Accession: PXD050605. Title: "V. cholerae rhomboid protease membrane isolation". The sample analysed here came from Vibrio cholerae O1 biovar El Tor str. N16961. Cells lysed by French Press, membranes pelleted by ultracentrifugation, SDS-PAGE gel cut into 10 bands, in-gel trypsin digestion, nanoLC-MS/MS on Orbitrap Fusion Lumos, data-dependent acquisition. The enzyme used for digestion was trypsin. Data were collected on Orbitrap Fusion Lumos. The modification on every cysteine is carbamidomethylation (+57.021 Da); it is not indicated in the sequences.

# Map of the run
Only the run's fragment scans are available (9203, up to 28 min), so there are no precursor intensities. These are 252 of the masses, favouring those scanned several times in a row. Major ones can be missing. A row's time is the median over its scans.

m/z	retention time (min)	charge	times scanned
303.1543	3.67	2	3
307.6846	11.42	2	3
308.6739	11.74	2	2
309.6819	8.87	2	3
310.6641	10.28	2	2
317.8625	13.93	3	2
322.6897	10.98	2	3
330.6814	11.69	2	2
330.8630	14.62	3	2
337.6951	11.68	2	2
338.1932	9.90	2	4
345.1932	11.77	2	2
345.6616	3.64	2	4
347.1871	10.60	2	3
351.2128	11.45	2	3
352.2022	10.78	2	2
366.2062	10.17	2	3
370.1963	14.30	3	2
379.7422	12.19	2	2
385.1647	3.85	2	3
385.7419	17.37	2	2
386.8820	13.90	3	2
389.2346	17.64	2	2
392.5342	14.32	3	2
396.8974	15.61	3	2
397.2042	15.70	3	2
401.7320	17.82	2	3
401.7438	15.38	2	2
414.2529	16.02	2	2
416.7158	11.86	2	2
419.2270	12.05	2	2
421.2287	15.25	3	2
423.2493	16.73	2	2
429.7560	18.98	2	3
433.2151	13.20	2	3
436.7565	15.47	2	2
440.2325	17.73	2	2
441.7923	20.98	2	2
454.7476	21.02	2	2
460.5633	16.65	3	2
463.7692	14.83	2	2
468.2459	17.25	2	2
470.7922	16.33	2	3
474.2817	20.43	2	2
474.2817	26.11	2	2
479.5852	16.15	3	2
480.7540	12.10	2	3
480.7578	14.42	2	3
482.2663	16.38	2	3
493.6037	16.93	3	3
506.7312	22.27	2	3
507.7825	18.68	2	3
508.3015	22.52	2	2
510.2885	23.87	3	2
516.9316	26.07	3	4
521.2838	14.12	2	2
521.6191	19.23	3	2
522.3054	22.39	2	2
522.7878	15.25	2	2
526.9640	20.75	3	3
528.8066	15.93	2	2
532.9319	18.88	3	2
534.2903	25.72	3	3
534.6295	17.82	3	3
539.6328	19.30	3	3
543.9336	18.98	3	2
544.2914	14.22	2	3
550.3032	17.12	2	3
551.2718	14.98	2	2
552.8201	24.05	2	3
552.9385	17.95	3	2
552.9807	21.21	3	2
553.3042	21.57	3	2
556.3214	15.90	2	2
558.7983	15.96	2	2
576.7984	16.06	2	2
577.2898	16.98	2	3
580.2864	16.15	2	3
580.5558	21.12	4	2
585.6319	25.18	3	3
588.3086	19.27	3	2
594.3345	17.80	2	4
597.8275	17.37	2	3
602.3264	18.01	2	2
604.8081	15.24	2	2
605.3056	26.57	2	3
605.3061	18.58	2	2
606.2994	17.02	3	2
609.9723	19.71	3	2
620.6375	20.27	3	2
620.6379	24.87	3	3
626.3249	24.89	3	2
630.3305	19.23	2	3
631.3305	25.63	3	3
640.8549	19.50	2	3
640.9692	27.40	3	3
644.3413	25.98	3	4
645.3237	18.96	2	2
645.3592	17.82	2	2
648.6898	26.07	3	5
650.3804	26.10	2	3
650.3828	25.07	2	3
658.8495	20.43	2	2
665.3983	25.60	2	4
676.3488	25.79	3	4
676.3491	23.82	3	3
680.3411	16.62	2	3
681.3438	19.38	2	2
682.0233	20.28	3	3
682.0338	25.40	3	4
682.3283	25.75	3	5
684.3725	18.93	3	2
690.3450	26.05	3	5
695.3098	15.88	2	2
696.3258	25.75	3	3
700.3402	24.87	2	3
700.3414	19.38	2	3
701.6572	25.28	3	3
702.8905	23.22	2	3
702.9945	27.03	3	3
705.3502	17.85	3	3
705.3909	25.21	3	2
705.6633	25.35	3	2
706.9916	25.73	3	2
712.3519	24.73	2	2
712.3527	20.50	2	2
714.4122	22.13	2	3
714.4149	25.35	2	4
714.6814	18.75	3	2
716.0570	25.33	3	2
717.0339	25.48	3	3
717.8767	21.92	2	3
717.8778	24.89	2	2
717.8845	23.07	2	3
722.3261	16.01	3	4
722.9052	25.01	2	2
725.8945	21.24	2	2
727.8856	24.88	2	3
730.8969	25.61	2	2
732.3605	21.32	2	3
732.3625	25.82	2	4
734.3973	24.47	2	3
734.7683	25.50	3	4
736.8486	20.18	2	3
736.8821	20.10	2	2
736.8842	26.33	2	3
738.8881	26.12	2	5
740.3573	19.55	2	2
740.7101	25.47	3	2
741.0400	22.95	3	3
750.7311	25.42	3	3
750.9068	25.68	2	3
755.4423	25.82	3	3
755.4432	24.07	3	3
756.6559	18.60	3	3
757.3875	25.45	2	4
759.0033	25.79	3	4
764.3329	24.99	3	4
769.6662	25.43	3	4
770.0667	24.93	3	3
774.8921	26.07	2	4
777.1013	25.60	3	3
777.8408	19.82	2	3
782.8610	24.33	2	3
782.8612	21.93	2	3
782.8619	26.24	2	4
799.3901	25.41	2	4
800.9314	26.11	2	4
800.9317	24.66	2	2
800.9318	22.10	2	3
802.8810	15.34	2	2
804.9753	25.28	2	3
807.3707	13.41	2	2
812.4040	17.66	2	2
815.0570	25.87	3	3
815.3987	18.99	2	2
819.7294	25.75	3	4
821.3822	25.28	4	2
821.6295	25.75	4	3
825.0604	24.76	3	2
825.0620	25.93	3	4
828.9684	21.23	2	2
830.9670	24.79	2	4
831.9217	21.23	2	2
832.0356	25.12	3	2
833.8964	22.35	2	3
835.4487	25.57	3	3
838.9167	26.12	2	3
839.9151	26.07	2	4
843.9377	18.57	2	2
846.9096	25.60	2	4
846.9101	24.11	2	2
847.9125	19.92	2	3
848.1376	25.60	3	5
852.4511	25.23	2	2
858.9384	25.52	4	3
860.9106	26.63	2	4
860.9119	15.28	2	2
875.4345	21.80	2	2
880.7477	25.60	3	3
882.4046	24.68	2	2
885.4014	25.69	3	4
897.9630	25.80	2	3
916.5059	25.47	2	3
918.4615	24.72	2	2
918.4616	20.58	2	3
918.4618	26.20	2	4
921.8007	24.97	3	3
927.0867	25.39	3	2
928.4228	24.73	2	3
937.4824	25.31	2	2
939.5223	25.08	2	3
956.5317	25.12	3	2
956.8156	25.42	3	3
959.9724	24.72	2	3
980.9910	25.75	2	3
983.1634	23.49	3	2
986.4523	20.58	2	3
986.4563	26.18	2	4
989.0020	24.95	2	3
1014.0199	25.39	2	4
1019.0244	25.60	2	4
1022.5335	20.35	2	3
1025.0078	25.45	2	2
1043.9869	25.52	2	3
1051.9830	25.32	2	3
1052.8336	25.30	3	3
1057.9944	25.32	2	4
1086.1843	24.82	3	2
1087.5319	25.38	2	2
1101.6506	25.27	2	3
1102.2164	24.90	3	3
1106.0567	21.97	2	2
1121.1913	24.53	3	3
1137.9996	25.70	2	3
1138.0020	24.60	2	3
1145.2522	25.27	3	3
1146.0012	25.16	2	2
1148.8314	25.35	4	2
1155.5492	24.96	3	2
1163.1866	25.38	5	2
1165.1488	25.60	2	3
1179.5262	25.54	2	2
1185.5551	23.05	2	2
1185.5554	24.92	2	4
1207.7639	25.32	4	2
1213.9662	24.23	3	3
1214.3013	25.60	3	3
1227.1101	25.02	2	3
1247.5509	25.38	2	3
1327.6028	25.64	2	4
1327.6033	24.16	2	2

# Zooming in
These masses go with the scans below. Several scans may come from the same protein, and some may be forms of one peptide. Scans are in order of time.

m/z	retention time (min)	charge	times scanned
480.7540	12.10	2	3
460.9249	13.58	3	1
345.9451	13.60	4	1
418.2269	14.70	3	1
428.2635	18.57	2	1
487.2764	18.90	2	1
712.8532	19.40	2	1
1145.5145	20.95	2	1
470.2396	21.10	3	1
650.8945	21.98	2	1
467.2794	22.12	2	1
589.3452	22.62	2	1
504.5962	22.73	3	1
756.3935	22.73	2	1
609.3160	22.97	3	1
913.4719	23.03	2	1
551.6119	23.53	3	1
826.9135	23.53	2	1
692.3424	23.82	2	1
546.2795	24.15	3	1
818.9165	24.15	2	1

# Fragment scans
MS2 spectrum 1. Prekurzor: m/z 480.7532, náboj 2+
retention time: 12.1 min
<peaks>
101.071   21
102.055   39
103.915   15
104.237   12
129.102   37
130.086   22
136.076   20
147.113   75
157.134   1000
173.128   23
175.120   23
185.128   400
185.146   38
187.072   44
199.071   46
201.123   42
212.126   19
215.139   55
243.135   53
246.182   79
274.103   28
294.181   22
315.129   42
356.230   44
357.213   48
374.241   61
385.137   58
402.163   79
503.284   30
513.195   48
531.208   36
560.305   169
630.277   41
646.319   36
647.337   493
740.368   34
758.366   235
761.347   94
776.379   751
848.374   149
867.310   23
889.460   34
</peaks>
Assigned peaks: [(147.113, "y1"), (246.182, "y2"), (374.241, "y3"), (503.284, "y4"), (560.305, "y5"), (647.337, "y6"), (776.379, "y7"), (889.460, "y8"), (185.128, "b2"), (129.102, "y1-H2O"), (130.086, "y1-NH3"), (356.230, "y3-H2O"), (357.213, "y3-NH3"), (758.366, "y7-H2O"), (157.134, "a2"), (187.072, "int. GE"), (215.139, "int. LE-CO"), (243.135, "int. LE"), (274.103, "int. ESG"), (315.129, "int. GEQ"), (402.163, "int. SGEQ"), (101.071, "immonium Q"), (102.055, "immonium E")]
Suggested sequence: ALESGEQVK (confidence 99%)
Protein: Integration host factor subunit alpha (ihfA, Q9KSN4)

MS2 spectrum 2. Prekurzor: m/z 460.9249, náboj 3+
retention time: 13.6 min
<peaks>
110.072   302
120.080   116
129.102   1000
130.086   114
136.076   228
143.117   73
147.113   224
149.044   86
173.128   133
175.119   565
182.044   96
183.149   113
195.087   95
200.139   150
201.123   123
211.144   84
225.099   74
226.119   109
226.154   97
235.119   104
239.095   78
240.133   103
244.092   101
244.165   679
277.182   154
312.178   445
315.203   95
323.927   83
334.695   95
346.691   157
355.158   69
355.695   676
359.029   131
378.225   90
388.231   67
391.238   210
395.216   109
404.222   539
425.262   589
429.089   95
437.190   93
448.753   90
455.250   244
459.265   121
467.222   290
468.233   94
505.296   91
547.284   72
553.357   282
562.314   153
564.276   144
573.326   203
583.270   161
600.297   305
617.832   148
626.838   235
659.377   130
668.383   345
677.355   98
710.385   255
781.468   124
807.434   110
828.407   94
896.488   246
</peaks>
Assigned peaks: [(175.119, "y1"), (312.178, "y2"), (425.262, "y3"), (553.357, "y4"), (277.182, "y4^2"), (668.383, "y5"), (334.695, "y5^2"), (781.468, "y6"), (391.238, "y6^2"), (896.488, "y7"), (448.753, "y7^2"), (505.296, "y8^2"), (562.314, "y9^2"), (626.838, "y10^2"), (600.297, "b5"), (828.407, "b7"), (617.832, "y10-H2O^2"), (240.133, "b2-H2O"), (355.158, "b3-NH3"), (583.270, "b5-NH3"), (455.250, "precursor-NH3^3"), (244.092, "int. EN"), (110.072, "immonium H")]
Suggested sequence: KENIDLDKIHR (confidence 99%)
Protein: Ribonucleoside-diphosphate reductase (VC_1256, Q9KSK0)

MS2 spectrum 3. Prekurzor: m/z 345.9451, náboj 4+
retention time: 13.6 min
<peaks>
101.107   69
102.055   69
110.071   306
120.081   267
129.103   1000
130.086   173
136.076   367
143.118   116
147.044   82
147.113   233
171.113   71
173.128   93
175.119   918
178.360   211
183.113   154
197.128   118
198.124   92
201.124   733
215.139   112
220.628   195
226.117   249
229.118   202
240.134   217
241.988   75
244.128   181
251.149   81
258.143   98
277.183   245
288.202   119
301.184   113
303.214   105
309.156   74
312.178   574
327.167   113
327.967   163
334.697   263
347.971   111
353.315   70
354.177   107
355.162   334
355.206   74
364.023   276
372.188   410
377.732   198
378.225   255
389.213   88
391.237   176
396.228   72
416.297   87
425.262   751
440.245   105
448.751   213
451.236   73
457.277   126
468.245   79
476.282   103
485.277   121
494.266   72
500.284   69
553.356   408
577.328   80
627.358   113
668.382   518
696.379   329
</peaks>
The same neutral mass as scan 2, at another charge and at about the same time. The peaks in common include that scan's y2, y3, y4, y4^2, y5, y5^2, y6^2 and y7^2.
Assigned peaks: [(175.119, "y1"), (312.178, "y2"), (425.262, "y3"), (553.356, "y4"), (277.183, "y4^2"), (668.382, "y5"), (334.697, "y5^2"), (391.237, "y6^2"), (448.751, "y7^2"), (258.143, "b2"), (372.188, "b3"), (485.277, "b4"), (240.134, "b2-H2O"), (354.177, "b3-H2O"), (355.162, "b3-NH3"), (468.245, "b4-NH3"), (101.107, "a1"), (457.277, "a4"), (201.124, "int. ID-CO"), (229.118, "int. ID"), (244.128, "int. DK"), (251.149, "int. IH"), (102.055, "immonium E"), (110.071, "immonium H")]
Suggested sequence: KENIDLDKIHR (confidence 99%)
Protein: Ribonucleoside-diphosphate reductase (VC_1256, Q9KSK0)

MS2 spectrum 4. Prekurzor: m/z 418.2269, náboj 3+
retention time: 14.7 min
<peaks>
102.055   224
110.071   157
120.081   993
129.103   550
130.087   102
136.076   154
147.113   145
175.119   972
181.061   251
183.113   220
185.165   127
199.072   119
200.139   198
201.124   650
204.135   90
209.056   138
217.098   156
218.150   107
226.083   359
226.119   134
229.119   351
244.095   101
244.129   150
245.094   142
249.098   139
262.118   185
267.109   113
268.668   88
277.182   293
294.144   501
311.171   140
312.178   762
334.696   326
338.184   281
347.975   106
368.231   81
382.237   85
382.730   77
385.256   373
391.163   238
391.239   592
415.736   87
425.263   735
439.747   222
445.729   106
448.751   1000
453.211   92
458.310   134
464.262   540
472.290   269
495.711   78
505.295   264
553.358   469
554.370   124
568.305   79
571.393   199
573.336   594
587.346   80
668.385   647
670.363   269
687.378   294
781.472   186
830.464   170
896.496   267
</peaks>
Relative to scan 3, the neutral mass is about 128.09 Da lighter. Recurring here: that scan's y2, y3, y4, y4^2, y5, y5^2, y6^2 and y7^2. Shifted by that mass: that scan's b3 to 244.095 (b2 here).
Assigned peaks: [(175.119, "y1"), (312.178, "y2"), (425.263, "y3"), (553.358, "y4"), (277.182, "y4^2"), (668.385, "y5"), (334.696, "y5^2"), (781.472, "y6"), (391.239, "y6^2"), (896.496, "y7"), (448.751, "y7^2"), (505.295, "y8^2"), (244.095, "b2"), (268.668, "y4-NH3^2"), (382.237, "y6-H2O^2"), (439.747, "y7-H2O^2"), (226.083, "b2-H2O"), (102.055, "a1"), (201.124, "int. ID-CO"), (229.119, "int. ID"), (244.129, "int. DK"), (110.071, "immonium H")]
Suggested sequence: ENIDLDKIHR (confidence 99%)
Protein: Ribonucleoside-diphosphate reductase (VC_1256, Q9KSK0)

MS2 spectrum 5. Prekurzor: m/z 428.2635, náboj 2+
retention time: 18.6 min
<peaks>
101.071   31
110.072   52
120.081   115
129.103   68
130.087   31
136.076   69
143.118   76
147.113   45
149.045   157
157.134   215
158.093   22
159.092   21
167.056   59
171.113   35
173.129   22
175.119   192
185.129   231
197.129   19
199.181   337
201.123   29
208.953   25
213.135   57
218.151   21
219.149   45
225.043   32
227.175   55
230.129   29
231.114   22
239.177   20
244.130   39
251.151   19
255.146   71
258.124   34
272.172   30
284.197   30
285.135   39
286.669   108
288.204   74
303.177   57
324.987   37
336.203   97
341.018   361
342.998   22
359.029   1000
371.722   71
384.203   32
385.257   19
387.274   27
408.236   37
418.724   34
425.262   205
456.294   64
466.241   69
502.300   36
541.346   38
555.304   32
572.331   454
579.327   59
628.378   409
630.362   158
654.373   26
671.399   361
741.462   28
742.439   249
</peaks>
Assigned peaks: [(175.119, "y1"), (288.204, "y2"), (425.262, "y3"), (572.331, "y4"), (286.669, "y4^2"), (671.399, "y5"), (336.203, "y5^2"), (742.439, "y6"), (371.722, "y6^2"), (185.129, "b2"), (284.197, "b3"), (158.093, "y1-NH3"), (408.236, "y3-NH3"), (555.304, "y4-NH3"), (654.373, "y5-NH3"), (157.134, "a2"), (384.203, "int. VFH"), (110.072, "immonium H"), (120.081, "immonium F")]
Suggested sequence: LAVFHLR (confidence 99%)
Protein: Ribonucleoside-diphosphate reductase (VC_1256, Q9KSK0)

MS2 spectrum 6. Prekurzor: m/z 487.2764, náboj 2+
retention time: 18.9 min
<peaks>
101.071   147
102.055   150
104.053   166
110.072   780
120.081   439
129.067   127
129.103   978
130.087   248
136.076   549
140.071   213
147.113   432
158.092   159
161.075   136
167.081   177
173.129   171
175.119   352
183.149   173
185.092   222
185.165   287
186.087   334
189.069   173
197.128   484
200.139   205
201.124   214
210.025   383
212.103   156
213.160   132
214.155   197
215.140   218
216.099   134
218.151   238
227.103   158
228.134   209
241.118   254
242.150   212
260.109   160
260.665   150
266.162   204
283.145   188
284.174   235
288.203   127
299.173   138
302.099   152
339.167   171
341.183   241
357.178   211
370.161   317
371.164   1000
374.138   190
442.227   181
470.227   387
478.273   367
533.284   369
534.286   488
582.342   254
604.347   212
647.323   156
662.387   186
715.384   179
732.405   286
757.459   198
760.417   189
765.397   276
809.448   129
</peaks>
Assigned peaks: [(147.113, "y1"), (218.151, "y2"), (604.347, "y5"), (732.405, "y6"), (242.150, "b2"), (129.103, "y1-H2O"), (130.087, "y1-NH3"), (200.139, "y2-H2O"), (201.124, "y2-NH3"), (715.384, "y6-NH3"), (101.071, "a1"), (214.155, "a2"), (478.273, "precursor-H2O^2")]
Suggested sequence: QIQSWLAK (confidence 98%)
Protein: Transcriptional regulator, MerR family (VC_A0056, Q9KNA9)

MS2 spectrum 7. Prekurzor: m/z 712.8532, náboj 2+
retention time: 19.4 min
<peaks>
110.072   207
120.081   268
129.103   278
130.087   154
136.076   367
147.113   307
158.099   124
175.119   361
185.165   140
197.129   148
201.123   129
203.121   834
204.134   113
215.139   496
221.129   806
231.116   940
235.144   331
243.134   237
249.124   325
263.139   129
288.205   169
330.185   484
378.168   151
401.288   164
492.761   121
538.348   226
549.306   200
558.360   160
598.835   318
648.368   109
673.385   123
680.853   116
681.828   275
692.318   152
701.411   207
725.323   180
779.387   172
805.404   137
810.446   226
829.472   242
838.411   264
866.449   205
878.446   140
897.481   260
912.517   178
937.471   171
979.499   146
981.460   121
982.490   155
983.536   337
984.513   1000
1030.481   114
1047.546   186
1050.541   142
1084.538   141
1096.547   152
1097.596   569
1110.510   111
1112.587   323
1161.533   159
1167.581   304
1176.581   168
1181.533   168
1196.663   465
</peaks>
Assigned peaks: [(175.119, "y1"), (288.205, "y2"), (401.288, "y3"), (538.348, "y4"), (701.411, "y5"), (829.472, "y6"), (1047.546, "y8"), (1176.581, "y9"), (249.124, "b2"), (378.168, "b3"), (1112.587, "y9-CH4SO"), (231.116, "b2-H2O"), (221.129, "a2"), (680.853, "precursor-CH4SO^2"), (110.072, "immonium H"), (120.081, "immonium F"), (136.076, "immonium Y")]
Suggested sequence: TFEAM[Oxidation]QYHLLR (confidence 99%)
Protein: Ribonucleoside-diphosphate reductase (VC_1256, Q9KSK0)

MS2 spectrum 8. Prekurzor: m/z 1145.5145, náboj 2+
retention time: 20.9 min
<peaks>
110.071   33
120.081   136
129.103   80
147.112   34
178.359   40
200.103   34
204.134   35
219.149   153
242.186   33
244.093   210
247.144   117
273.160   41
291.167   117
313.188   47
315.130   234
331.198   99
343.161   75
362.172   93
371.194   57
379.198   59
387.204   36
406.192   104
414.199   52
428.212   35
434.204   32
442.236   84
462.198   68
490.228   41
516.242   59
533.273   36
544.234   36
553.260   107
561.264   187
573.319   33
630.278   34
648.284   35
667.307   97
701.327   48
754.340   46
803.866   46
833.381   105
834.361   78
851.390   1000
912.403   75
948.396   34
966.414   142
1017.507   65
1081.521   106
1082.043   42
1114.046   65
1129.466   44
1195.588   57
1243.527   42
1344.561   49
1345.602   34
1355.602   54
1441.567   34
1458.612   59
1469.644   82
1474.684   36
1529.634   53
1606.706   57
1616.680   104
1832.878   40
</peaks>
Assigned peaks: [(147.112, "y1"), (204.134, "y2"), (291.167, "y3"), (406.192, "y4"), (553.260, "y5"), (667.307, "y6"), (754.340, "y7"), (851.390, "y8"), (966.414, "y9"), (1129.466, "y10"), (1243.527, "y11"), (1344.561, "y12"), (1458.612, "y13"), (1529.634, "y14"), (1616.680, "y15"), (247.144, "b2"), (362.172, "b3"), (490.228, "b4"), (561.264, "b5"), (129.103, "y1-H2O"), (273.160, "y3-H2O"), (833.381, "y8-H2O"), (834.361, "y8-NH3"), (948.396, "y9-H2O"), (1441.567, "y13-NH3"), (544.234, "b5-NH3"), (1606.706, "b15-NH3"), (219.149, "a2"), (533.273, "a5"), (200.103, "int. QA"), (244.093, "int. DQ"), (313.188, "int. QAI"), (315.130, "int. DQA"), (343.161, "int. VDQ"), (414.199, "int. VDQA"), (428.212, "int. DQAI"), (120.081, "immonium F")]
Suggested sequence: FVDQAISANTNYDPSNFDSGK (confidence 99%)
Protein: Ribonucleoside-diphosphate reductase (VC_1256, Q9KSK0)

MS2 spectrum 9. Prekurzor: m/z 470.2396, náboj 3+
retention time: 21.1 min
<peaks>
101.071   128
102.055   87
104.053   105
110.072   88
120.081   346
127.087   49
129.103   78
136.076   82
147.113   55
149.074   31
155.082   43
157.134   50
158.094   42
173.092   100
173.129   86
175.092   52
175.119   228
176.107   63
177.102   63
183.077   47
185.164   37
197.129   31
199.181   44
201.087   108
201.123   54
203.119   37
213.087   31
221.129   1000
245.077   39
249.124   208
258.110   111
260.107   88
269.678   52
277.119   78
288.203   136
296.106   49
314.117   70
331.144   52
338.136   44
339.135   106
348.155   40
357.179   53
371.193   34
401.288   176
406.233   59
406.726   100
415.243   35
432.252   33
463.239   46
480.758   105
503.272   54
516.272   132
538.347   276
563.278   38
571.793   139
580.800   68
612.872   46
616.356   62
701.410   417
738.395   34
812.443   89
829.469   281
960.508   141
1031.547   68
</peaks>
Relative to scan 7, this peptide measures about 15.99 Da lighter. The peaks in common include that scan's b2, y1, y2, y3, y4, y5 and y6. Moved by the same mass: that scan's y8 to 1031.547.
Assigned peaks: [(175.119, "y1"), (288.203, "y2"), (401.288, "y3"), (538.347, "y4"), (269.678, "y4^2"), (701.410, "y5"), (829.469, "y6"), (415.243, "y6^2"), (960.508, "y7"), (480.758, "y7^2"), (1031.547, "y8"), (516.272, "y8^2"), (580.800, "y9^2"), (249.124, "b2"), (158.094, "y1-NH3"), (812.443, "y6-NH3"), (406.726, "y6-NH3^2"), (571.793, "y9-H2O^2"), (221.129, "a2"), (173.092, "int. EA-CO"), (183.077, "int. EA-H2O"), (201.087, "int. EA"), (260.107, "int. MQ"), (277.119, "int. FE"), (331.144, "int. AMQ"), (348.155, "int. FEA"), (101.071, "immonium Q"), (102.055, "immonium E"), (104.053, "immonium M"), (110.072, "immonium H"), (120.081, "immonium F"), (136.076, "immonium Y")]
Suggested sequence: TFEAMQYHLLR (confidence 99%)
Protein: Ribonucleoside-diphosphate reductase (VC_1256, Q9KSK0)

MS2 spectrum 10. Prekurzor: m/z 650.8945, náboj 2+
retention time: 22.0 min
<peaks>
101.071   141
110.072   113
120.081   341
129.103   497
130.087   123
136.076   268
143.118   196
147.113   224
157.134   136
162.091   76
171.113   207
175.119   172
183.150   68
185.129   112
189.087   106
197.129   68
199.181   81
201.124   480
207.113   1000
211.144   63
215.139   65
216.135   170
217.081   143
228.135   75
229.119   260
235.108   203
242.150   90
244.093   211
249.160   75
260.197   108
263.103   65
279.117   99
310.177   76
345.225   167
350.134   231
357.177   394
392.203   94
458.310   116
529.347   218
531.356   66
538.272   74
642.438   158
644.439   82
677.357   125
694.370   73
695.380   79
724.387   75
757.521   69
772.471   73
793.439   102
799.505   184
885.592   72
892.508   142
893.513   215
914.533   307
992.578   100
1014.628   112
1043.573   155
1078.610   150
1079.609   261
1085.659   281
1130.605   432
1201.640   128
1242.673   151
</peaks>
Assigned peaks: [(147.113, "y1"), (260.197, "y2"), (531.356, "y5"), (644.439, "y6"), (757.521, "y7"), (885.592, "y8"), (1014.628, "y9"), (1085.659, "y10"), (216.135, "b2"), (129.103, "y1-H2O"), (130.087, "y1-NH3"), (101.071, "immonium Q")]
Suggested sequence: SKAEQIIATVLK (confidence 90%)
Protein: Transcriptional regulator, MerR family (VC_A0056, Q9KNA9)

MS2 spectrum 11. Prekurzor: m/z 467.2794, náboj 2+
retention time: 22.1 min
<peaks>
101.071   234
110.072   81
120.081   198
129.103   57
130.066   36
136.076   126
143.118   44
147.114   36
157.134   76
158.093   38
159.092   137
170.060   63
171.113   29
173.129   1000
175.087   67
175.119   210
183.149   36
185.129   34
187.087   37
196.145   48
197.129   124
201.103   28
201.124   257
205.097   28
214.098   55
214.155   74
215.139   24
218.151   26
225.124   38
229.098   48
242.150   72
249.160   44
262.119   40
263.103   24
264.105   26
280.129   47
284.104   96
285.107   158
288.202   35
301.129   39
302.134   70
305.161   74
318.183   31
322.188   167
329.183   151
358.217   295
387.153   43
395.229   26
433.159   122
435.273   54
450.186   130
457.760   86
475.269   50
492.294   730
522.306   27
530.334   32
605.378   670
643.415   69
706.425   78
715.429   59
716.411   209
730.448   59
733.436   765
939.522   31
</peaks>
Assigned peaks: [(175.119, "y1"), (322.188, "y2"), (435.273, "y3"), (492.294, "y4"), (605.378, "y5"), (733.436, "y6"), (201.124, "b2"), (329.183, "b3"), (158.093, "y1-NH3"), (305.161, "y2-NH3"), (475.269, "y4-NH3"), (716.411, "y6-NH3"), (173.129, "a2"), (143.118, "int. IG-CO"), (171.113, "int. IG"), (214.155, "int. LQ-CO"), (242.150, "int. LQ"), (318.183, "int. GLF"), (101.071, "immonium Q"), (120.081, "immonium F")]
Suggested sequence: SLQIGLFR (confidence 99%)
Protein: Transcriptional regulator, MerR family (VC_A0056, Q9KNA9)

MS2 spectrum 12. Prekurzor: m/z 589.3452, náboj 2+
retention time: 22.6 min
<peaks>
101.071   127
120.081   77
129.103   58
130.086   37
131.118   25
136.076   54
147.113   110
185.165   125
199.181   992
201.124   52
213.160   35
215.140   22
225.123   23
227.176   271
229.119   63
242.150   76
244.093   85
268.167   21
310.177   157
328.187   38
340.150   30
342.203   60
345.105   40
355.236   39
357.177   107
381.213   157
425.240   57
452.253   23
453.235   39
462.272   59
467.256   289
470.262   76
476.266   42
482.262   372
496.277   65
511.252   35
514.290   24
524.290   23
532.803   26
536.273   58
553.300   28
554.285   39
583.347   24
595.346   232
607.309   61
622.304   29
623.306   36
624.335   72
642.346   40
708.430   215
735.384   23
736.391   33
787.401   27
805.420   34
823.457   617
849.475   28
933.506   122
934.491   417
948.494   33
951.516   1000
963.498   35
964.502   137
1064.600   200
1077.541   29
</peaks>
Assigned peaks: [(147.113, "y1"), (310.177, "y2"), (381.213, "y3"), (482.262, "y4"), (595.346, "y5"), (708.430, "y6"), (823.457, "y7"), (951.516, "y8"), (476.266, "y8^2"), (1064.600, "y9"), (532.803, "y9^2"), (227.176, "b2"), (355.236, "b3"), (470.262, "b4"), (583.347, "b5"), (129.103, "y1-H2O"), (130.086, "y1-NH3"), (933.506, "y8-H2O"), (934.491, "y8-NH3"), (467.256, "y8-H2O^2"), (524.290, "y9-NH3^2"), (452.253, "b4-H2O"), (453.235, "b4-NH3"), (199.181, "a2"), (201.124, "int. DL-CO"), (215.140, "int. LT"), (229.119, "int. DL"), (242.150, "int. LQ"), (244.093, "int. QD"), (342.203, "int. DLL"), (357.177, "int. LQD"), (101.071, "immonium Q"), (136.076, "immonium Y")]
Suggested sequence: LLQDLLTAYK (confidence 99%)
Protein: Ribonucleoside-diphosphate reductase (VC_1256, Q9KSK0)
Apparently also in the isolation window: VIDLICPFAK, 2+, precursor 588.33. Ions: b2 213.160, b3 328.187, y4 462.272, y5 622.304, y6 735.384, y8 963.498

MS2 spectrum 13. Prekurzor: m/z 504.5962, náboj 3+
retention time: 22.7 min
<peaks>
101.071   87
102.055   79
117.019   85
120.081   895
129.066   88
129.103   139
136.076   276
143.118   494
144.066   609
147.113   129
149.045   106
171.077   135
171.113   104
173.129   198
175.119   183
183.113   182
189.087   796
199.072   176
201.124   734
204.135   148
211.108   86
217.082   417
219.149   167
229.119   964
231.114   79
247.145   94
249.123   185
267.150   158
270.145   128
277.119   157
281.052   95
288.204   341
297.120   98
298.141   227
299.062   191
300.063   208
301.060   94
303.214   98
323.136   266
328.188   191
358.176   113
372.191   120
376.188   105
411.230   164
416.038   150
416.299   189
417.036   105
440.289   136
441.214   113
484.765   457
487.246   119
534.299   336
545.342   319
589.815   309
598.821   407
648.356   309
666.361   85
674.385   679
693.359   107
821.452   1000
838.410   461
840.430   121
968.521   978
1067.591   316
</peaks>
Assigned peaks: [(147.113, "y1"), (303.214, "y2"), (416.299, "y3"), (545.342, "y4"), (674.385, "y5"), (821.452, "y6"), (411.230, "y6^2"), (968.521, "y7"), (484.765, "y7^2"), (1067.591, "y8"), (534.299, "y8^2"), (598.821, "y9^2"), (648.356, "y10^2"), (217.082, "b2"), (129.103, "y1-H2O"), (589.815, "y9-H2O^2"), (199.072, "b2-H2O"), (298.141, "b3-H2O"), (189.087, "a2"), (173.129, "int. TV-CO"), (183.113, "int. TV-H2O"), (201.124, "int. TV"), (211.108, "int. VE-H2O"), (219.149, "int. VF-CO"), (229.119, "int. VE"), (247.145, "int. VF"), (249.123, "int. FE-CO"), (277.119, "int. FE"), (328.188, "int. VEV"), (358.176, "int. EVF-H2O"), (376.188, "int. EVF"), (102.055, "immonium E"), (120.081, "immonium F")]
Suggested sequence: DTVEVFFEEIRK (confidence 99%)
Protein: Integration host factor subunit alpha (ihfA, Q9KSN4)

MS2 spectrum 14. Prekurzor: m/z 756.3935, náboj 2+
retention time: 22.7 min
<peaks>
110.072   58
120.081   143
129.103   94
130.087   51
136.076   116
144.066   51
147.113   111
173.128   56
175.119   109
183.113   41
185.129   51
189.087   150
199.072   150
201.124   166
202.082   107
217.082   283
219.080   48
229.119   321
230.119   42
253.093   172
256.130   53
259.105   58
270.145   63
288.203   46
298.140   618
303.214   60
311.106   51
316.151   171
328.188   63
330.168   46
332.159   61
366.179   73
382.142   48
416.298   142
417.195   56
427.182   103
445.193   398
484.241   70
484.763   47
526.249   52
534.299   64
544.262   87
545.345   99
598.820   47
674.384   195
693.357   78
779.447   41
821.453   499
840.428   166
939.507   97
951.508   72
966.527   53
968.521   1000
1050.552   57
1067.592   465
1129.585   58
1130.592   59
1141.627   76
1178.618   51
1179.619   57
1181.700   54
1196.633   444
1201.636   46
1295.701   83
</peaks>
The same neutral mass as scan 13, at another charge and at about the same time. The peaks in common include scan 13's y4, y5, y6, y7, y7^2, y8, y8^2 and y9^2.
Assigned peaks: [(147.113, "y1"), (303.214, "y2"), (416.298, "y3"), (545.345, "y4"), (674.384, "y5"), (821.453, "y6"), (968.521, "y7"), (484.763, "y7^2"), (1067.592, "y8"), (534.299, "y8^2"), (1196.633, "y9"), (598.820, "y9^2"), (1295.701, "y10"), (217.082, "b2"), (316.151, "b3"), (445.193, "b4"), (544.262, "b5"), (129.103, "y1-H2O"), (130.087, "y1-NH3"), (1178.618, "y9-H2O"), (199.072, "b2-H2O"), (298.140, "b3-H2O"), (427.182, "b4-H2O"), (526.249, "b5-H2O"), (189.087, "a2"), (417.195, "a4"), (173.128, "int. TV-CO"), (183.113, "int. TV-H2O"), (201.124, "int. TV"), (229.119, "int. VE"), (328.188, "int. VEV"), (330.168, "int. TVE"), (120.081, "immonium F"), (1179.619, "y9-H2O M+1")]
Suggested sequence: DTVEVFFEEIRK (confidence 99%)
Protein: Integration host factor subunit alpha (ihfA, Q9KSN4)

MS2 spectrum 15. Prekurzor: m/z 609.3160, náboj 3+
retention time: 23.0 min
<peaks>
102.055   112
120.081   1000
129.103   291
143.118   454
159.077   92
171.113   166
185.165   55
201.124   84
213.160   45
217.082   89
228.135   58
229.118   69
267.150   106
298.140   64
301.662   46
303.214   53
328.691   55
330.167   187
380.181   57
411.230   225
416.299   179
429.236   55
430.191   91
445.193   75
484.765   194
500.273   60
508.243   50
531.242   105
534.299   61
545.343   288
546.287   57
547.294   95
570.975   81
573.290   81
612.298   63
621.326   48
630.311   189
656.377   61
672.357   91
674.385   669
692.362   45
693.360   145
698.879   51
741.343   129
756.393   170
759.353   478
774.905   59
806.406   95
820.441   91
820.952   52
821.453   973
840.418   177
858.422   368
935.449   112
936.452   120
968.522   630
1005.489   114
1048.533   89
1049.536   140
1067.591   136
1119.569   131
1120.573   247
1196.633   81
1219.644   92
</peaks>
Relative to scan 14, this peptide measures about 314.15 Da heavier. The peaks in common include that scan's y4, y5, y6, y7, y7^2, y8, y8^2 and y9. Moved by the same mass: that scan's b2 to 531.242 (b5 here), b3 to 630.311 (b6 here), b4 to 759.353 (b7 here), b5 to 858.422 (b8 here).
Assigned peaks: [(303.214, "y2"), (416.299, "y3"), (545.343, "y4"), (674.385, "y5"), (821.453, "y6"), (411.230, "y6^2"), (968.522, "y7"), (484.765, "y7^2"), (1067.591, "y8"), (534.299, "y8^2"), (1196.633, "y9"), (698.879, "y11^2"), (756.393, "y12^2"), (820.441, "y13^2"), (547.294, "y13^3"), (570.975, "y14^3"), (430.191, "b4"), (531.242, "b5"), (630.311, "b6"), (759.353, "b7"), (380.181, "b7^2"), (858.422, "b8"), (1005.489, "b9"), (840.418, "b14^2"), (129.103, "y1-H2O"), (656.377, "y5-H2O"), (328.691, "y5-H2O^2"), (298.140, "b3-NH3"), (612.298, "b6-H2O"), (741.343, "b7-H2O"), (159.077, "a2"), (201.124, "int. TV"), (217.082, "int. DT"), (229.118, "int. VE"), (330.167, "int. TVE"), (429.236, "int. TVEV"), (445.193, "int. DTVE"), (102.055, "immonium E"), (120.081, "immonium F")]
Suggested sequence: DAKDTVEVFFEEIRK (confidence 99%)
Protein: Integration host factor subunit alpha (ihfA, Q9KSN4)

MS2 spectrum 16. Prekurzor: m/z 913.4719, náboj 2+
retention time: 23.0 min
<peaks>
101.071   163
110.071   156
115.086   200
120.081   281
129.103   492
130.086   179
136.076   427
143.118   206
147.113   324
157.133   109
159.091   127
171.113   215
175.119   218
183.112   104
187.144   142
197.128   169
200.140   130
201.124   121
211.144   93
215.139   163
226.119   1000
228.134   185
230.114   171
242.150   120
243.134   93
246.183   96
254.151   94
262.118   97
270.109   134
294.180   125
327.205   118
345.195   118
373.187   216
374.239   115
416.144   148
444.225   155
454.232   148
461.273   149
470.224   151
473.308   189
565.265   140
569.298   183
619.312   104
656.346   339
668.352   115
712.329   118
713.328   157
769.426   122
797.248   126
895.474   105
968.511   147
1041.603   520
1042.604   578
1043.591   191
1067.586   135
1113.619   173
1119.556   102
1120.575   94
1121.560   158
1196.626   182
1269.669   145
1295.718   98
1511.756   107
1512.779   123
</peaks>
The same neutral mass as scan 15, at another charge and at about the same time. Shared peaks include scan 15's y7, y8 and y9.
Assigned peaks: [(147.113, "y1"), (968.511, "y7"), (1067.586, "y8"), (1196.626, "y9"), (1295.718, "y10"), (1511.756, "y12"), (129.103, "y1-H2O"), (130.086, "y1-NH3"), (120.081, "immonium F")]
Suggested sequence: DAKDTVEVFFEEIRK (confidence 90%)
Protein: Integration host factor subunit alpha (ihfA, Q9KSN4)

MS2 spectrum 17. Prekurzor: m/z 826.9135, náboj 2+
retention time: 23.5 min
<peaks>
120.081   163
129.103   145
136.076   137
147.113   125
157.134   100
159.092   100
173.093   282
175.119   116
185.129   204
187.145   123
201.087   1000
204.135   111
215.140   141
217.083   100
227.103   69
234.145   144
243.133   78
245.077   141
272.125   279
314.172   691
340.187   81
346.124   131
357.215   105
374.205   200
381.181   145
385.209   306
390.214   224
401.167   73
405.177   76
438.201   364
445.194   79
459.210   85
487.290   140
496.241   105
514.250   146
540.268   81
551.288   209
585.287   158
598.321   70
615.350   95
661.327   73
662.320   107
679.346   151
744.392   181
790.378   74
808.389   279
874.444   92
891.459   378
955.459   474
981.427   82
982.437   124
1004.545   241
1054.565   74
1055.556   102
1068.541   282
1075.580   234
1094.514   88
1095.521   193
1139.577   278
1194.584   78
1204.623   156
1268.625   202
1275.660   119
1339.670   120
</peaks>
Assigned peaks: [(147.113, "y1"), (234.145, "y2"), (381.181, "y3"), (438.201, "y4"), (551.288, "y5"), (679.346, "y6"), (808.389, "y7"), (955.459, "y8"), (1068.541, "y9"), (1139.577, "y10"), (1268.625, "y11"), (1339.670, "y12"), (201.087, "b2"), (314.172, "b3"), (385.209, "b4"), (514.250, "b5"), (585.287, "b6"), (129.103, "y1-H2O"), (374.205, "y4-CH4SO"), (487.290, "y5-CH4SO"), (615.350, "y6-CH4SO"), (662.320, "y6-NH3"), (744.392, "y7-CH4SO"), (790.378, "y7-H2O"), (891.459, "y8-CH4SO"), (1004.545, "y9-CH4SO"), (1075.580, "y10-CH4SO"), (1204.623, "y11-CH4SO"), (1275.660, "y12-CH4SO"), (496.241, "b5-H2O"), (173.093, "a2"), (357.215, "a4"), (157.134, "int. LA-CO"), (185.129, "int. LA"), (215.140, "int. EL-CO"), (243.133, "int. EL"), (272.125, "int. AEA"), (405.177, "int. FEQ"), (120.081, "immonium F")]
Suggested sequence: AELAEALFEQLGM[Oxidation]SK (confidence 99%)
Protein: Integration host factor subunit alpha (ihfA, Q9KSN4)

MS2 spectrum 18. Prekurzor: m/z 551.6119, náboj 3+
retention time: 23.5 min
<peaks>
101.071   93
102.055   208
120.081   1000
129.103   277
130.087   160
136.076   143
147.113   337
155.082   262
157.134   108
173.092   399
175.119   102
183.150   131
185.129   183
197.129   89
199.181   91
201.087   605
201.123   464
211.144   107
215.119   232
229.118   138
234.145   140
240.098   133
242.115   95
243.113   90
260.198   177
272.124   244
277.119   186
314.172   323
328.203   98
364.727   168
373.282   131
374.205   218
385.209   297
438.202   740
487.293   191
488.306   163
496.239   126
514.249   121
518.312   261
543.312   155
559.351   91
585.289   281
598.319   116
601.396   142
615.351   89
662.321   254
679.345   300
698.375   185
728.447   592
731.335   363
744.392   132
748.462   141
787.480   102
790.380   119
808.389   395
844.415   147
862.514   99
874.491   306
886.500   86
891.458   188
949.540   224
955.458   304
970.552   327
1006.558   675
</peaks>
Same neutral mass as scan 17, in a different charge state and at about the same time. Shared peaks include scan 17's b5, b6, y1, y2, y4, y6, y7 and y8.
Assigned peaks: [(147.113, "y1"), (234.145, "y2"), (438.202, "y4"), (679.345, "y6"), (808.389, "y7"), (955.458, "y8"), (201.087, "b2"), (314.172, "b3"), (385.209, "b4"), (514.249, "b5"), (585.289, "b6"), (698.375, "b7"), (129.103, "y1-H2O"), (130.087, "y1-NH3"), (374.205, "y4-CH4SO"), (615.351, "y6-CH4SO"), (662.321, "y6-NH3"), (744.392, "y7-CH4SO"), (790.380, "y7-H2O"), (891.458, "y8-CH4SO"), (496.239, "b5-H2O"), (173.092, "a2"), (157.134, "int. LA-CO"), (185.129, "int. LA"), (272.124, "int. AEA"), (277.119, "int. FE"), (101.071, "immonium Q"), (102.055, "immonium E"), (120.081, "immonium F")]
Suggested sequence: AELAEALFEQLGM[Oxidation]SK (confidence 99%)
Protein: Integration host factor subunit alpha (ihfA, Q9KSN4)

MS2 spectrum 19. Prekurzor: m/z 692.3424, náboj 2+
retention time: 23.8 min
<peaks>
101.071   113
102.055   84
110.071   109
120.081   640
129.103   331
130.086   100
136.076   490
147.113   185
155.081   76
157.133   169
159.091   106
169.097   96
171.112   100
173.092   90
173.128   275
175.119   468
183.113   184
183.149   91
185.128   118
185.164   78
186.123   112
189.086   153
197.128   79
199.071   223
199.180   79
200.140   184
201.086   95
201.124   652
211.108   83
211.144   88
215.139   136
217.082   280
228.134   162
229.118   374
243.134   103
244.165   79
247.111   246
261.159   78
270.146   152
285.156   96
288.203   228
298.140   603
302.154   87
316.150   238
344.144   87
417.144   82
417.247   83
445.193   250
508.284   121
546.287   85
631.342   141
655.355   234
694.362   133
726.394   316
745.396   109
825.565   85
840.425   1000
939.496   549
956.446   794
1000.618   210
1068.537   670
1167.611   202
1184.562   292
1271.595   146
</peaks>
Against scan 13, this peptide measures about 128.10 Da lighter. The peaks in common include that scan's b2. Moved by the same mass: that scan's y2 to 175.119 (y1 here), y3 to 288.203 (y2 here), y4 to 417.247 (y3 here), y5 to 546.287 (y4 here), y7 to 840.425 (y6 here).
Assigned peaks: [(175.119, "y1"), (288.203, "y2"), (417.247, "y3"), (546.287, "y4"), (840.425, "y6"), (939.496, "y7"), (1068.537, "y8"), (1167.611, "y9"), (217.082, "b2"), (316.150, "b3"), (445.193, "b4"), (199.071, "b2-H2O"), (298.140, "b3-H2O"), (189.086, "a2"), (173.128, "int. TV-CO"), (183.113, "int. TV-H2O"), (201.124, "int. TV"), (211.108, "int. VE-H2O"), (215.139, "int. EI-CO"), (229.118, "int. VE"), (243.134, "int. EI"), (102.055, "immonium E"), (120.081, "immonium F")]
Suggested sequence: DTVEVFFEEIR (confidence 99%)
Protein: Integration host factor subunit alpha (ihfA, Q9KSN4)

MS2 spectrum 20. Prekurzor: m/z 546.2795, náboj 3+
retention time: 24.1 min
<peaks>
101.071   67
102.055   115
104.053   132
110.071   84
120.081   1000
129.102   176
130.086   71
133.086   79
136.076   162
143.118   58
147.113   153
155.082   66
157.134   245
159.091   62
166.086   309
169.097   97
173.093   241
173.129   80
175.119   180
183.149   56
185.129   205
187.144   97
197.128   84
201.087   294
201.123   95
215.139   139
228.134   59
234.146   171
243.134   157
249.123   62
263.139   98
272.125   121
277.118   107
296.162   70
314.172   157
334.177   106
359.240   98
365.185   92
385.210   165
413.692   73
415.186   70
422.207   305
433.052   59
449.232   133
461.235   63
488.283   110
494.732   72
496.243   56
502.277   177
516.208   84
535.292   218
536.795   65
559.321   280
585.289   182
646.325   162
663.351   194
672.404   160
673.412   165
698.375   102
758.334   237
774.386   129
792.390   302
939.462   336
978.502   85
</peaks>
Against scan 17, the neutral mass is about 16.00 Da lighter. Recurring here: that scan's b2, b3, b4, b6, y1 and y2. Moved by the same mass: that scan's y3 to 365.185, y4 to 422.207, y5 to 535.292, y6 to 663.351, y7 to 792.390.
Assigned peaks: [(147.113, "y1"), (234.146, "y2"), (365.185, "y3"), (422.207, "y4"), (535.292, "y5"), (663.351, "y6"), (792.390, "y7"), (939.462, "y8"), (201.087, "b2"), (314.172, "b3"), (385.210, "b4"), (585.289, "b6"), (698.375, "b7"), (129.102, "y1-H2O"), (130.086, "y1-NH3"), (646.325, "y6-NH3"), (774.386, "y7-H2O"), (296.162, "b3-H2O"), (496.243, "b5-H2O"), (173.093, "a2"), (157.134, "int. LA-CO"), (185.129, "int. LA"), (215.139, "int. EL-CO"), (243.134, "int. EL"), (249.123, "int. FE-CO"), (272.125, "int. AEA"), (277.118, "int. FE"), (101.071, "immonium Q"), (102.055, "immonium E"), (104.053, "immonium M"), (120.081, "immonium F")]
Suggested sequence: AELAEALFEQLGMSK (confidence 99%)
Protein: Integration host factor subunit alpha (ihfA, Q9KSN4)

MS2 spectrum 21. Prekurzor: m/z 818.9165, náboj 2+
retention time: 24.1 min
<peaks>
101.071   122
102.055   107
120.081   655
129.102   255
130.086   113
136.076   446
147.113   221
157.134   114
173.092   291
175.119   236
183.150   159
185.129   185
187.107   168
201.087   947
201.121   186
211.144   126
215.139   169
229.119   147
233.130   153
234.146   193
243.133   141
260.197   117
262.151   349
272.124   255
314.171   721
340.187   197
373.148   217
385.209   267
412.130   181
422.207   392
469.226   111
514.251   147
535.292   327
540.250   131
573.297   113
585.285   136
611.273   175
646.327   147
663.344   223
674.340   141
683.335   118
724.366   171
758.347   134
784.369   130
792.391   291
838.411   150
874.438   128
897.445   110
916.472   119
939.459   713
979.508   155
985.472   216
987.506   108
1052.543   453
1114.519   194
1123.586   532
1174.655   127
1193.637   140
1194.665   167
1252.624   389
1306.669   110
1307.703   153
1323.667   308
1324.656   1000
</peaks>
Same neutral mass as scan 20, in a different charge state and at about the same time. Shared peaks include that scan's b6, y1, y2, y4, y5, y6, y7 and y8.
Assigned peaks: [(147.113, "y1"), (234.146, "y2"), (422.207, "y4"), (535.292, "y5"), (663.344, "y6"), (792.391, "y7"), (939.459, "y8"), (1052.543, "y9"), (1123.586, "y10"), (1252.624, "y11"), (1323.667, "y12"), (201.087, "b2"), (314.171, "b3"), (385.209, "b4"), (514.251, "b5"), (585.285, "b6"), (129.102, "y1-H2O"), (130.086, "y1-NH3"), (646.327, "y6-NH3"), (173.092, "a2"), (157.134, "int. LA-CO"), (185.129, "int. LA"), (215.139, "int. EL-CO"), (243.133, "int. EL"), (272.124, "int. AEA"), (101.071, "immonium Q"), (102.055, "immonium E"), (120.081, "immonium F")]
Suggested sequence: AELAEALFEQLGMSK (confidence 99%)
Protein: Integration host factor subunit alpha (ihfA, Q9KSN4)
Apparently also in the isolation window: QNFITNGMQVPLEFNLAYDSR, 3+, precursor 819.73. Ions: y1 175.119, y2 262.151, y6 724.366, y7 838.411, y8 985.472, y9 1114.519, y11 1324.656

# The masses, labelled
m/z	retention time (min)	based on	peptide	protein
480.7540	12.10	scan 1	ALESGEQVK	ihfA
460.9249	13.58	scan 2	KENIDLDKIHR	Ribonucleoside-diphosphate reductase (Q9KSK0)
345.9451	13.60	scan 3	KENIDLDKIHR	Ribonucleoside-diphosphate reductase (Q9KSK0)
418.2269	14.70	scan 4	ENIDLDKIHR	Ribonucleoside-diphosphate reductase (Q9KSK0)
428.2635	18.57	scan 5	LAVFHLR	Ribonucleoside-diphosphate reductase (Q9KSK0)
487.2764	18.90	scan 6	QIQSWLAK	Transcriptional regulator, MerR family (Q9KNA9)
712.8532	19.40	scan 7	TFEAM[Oxidation]QYHLLR	Ribonucleoside-diphosphate reductase (Q9KSK0)
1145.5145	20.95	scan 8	FVDQAISANTNYDPSNFDSGK	Ribonucleoside-diphosphate reductase (Q9KSK0)
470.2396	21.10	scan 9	TFEAMQYHLLR	Ribonucleoside-diphosphate reductase (Q9KSK0)
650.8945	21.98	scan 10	SKAEQIIATVLK	Transcriptional regulator, MerR family (Q9KNA9)
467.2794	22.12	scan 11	SLQIGLFR	Transcriptional regulator, MerR family (Q9KNA9)
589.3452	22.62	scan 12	LLQDLLTAYK	Ribonucleoside-diphosphate reductase (Q9KSK0)
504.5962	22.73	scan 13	DTVEVFFEEIRK	ihfA
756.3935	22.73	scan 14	DTVEVFFEEIRK	ihfA
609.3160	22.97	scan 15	DAKDTVEVFFEEIRK	ihfA
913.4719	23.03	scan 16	DAKDTVEVFFEEIRK	ihfA
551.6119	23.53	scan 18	AELAEALFEQLGM[Oxidation]SK	ihfA
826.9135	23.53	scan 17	AELAEALFEQLGM[Oxidation]SK	ihfA
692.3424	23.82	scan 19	DTVEVFFEEIR	ihfA
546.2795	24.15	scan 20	AELAEALFEQLGMSK	ihfA
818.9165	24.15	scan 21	AELAEALFEQLGMSK	ihfA

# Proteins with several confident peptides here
- Scans 1, 13, 14, 15, 16, 17, 18, 19, 20 and 21: 5 peptides of Integration host factor subunit alpha (ihfA, Q9KSN4). These scans cover residues 6-20 and 22-45 of its 98 residues.
- Scans 2, 3, 4, 5, 7, 8, 9 and 12: 6 peptides of Ribonucleoside-diphosphate reductase (VC_1256, Q9KSK0). These scans cover residues 14-24, 84-90, 543-553, 688-708 and 714-723 of its 761 residues.
- Scans 6, 10 and 11: 3 peptides of Transcriptional regulator, MerR family (VC_A0056, Q9KNA9). These scans cover residues 56-63, 107-118 and 146-153 of its 265 residues.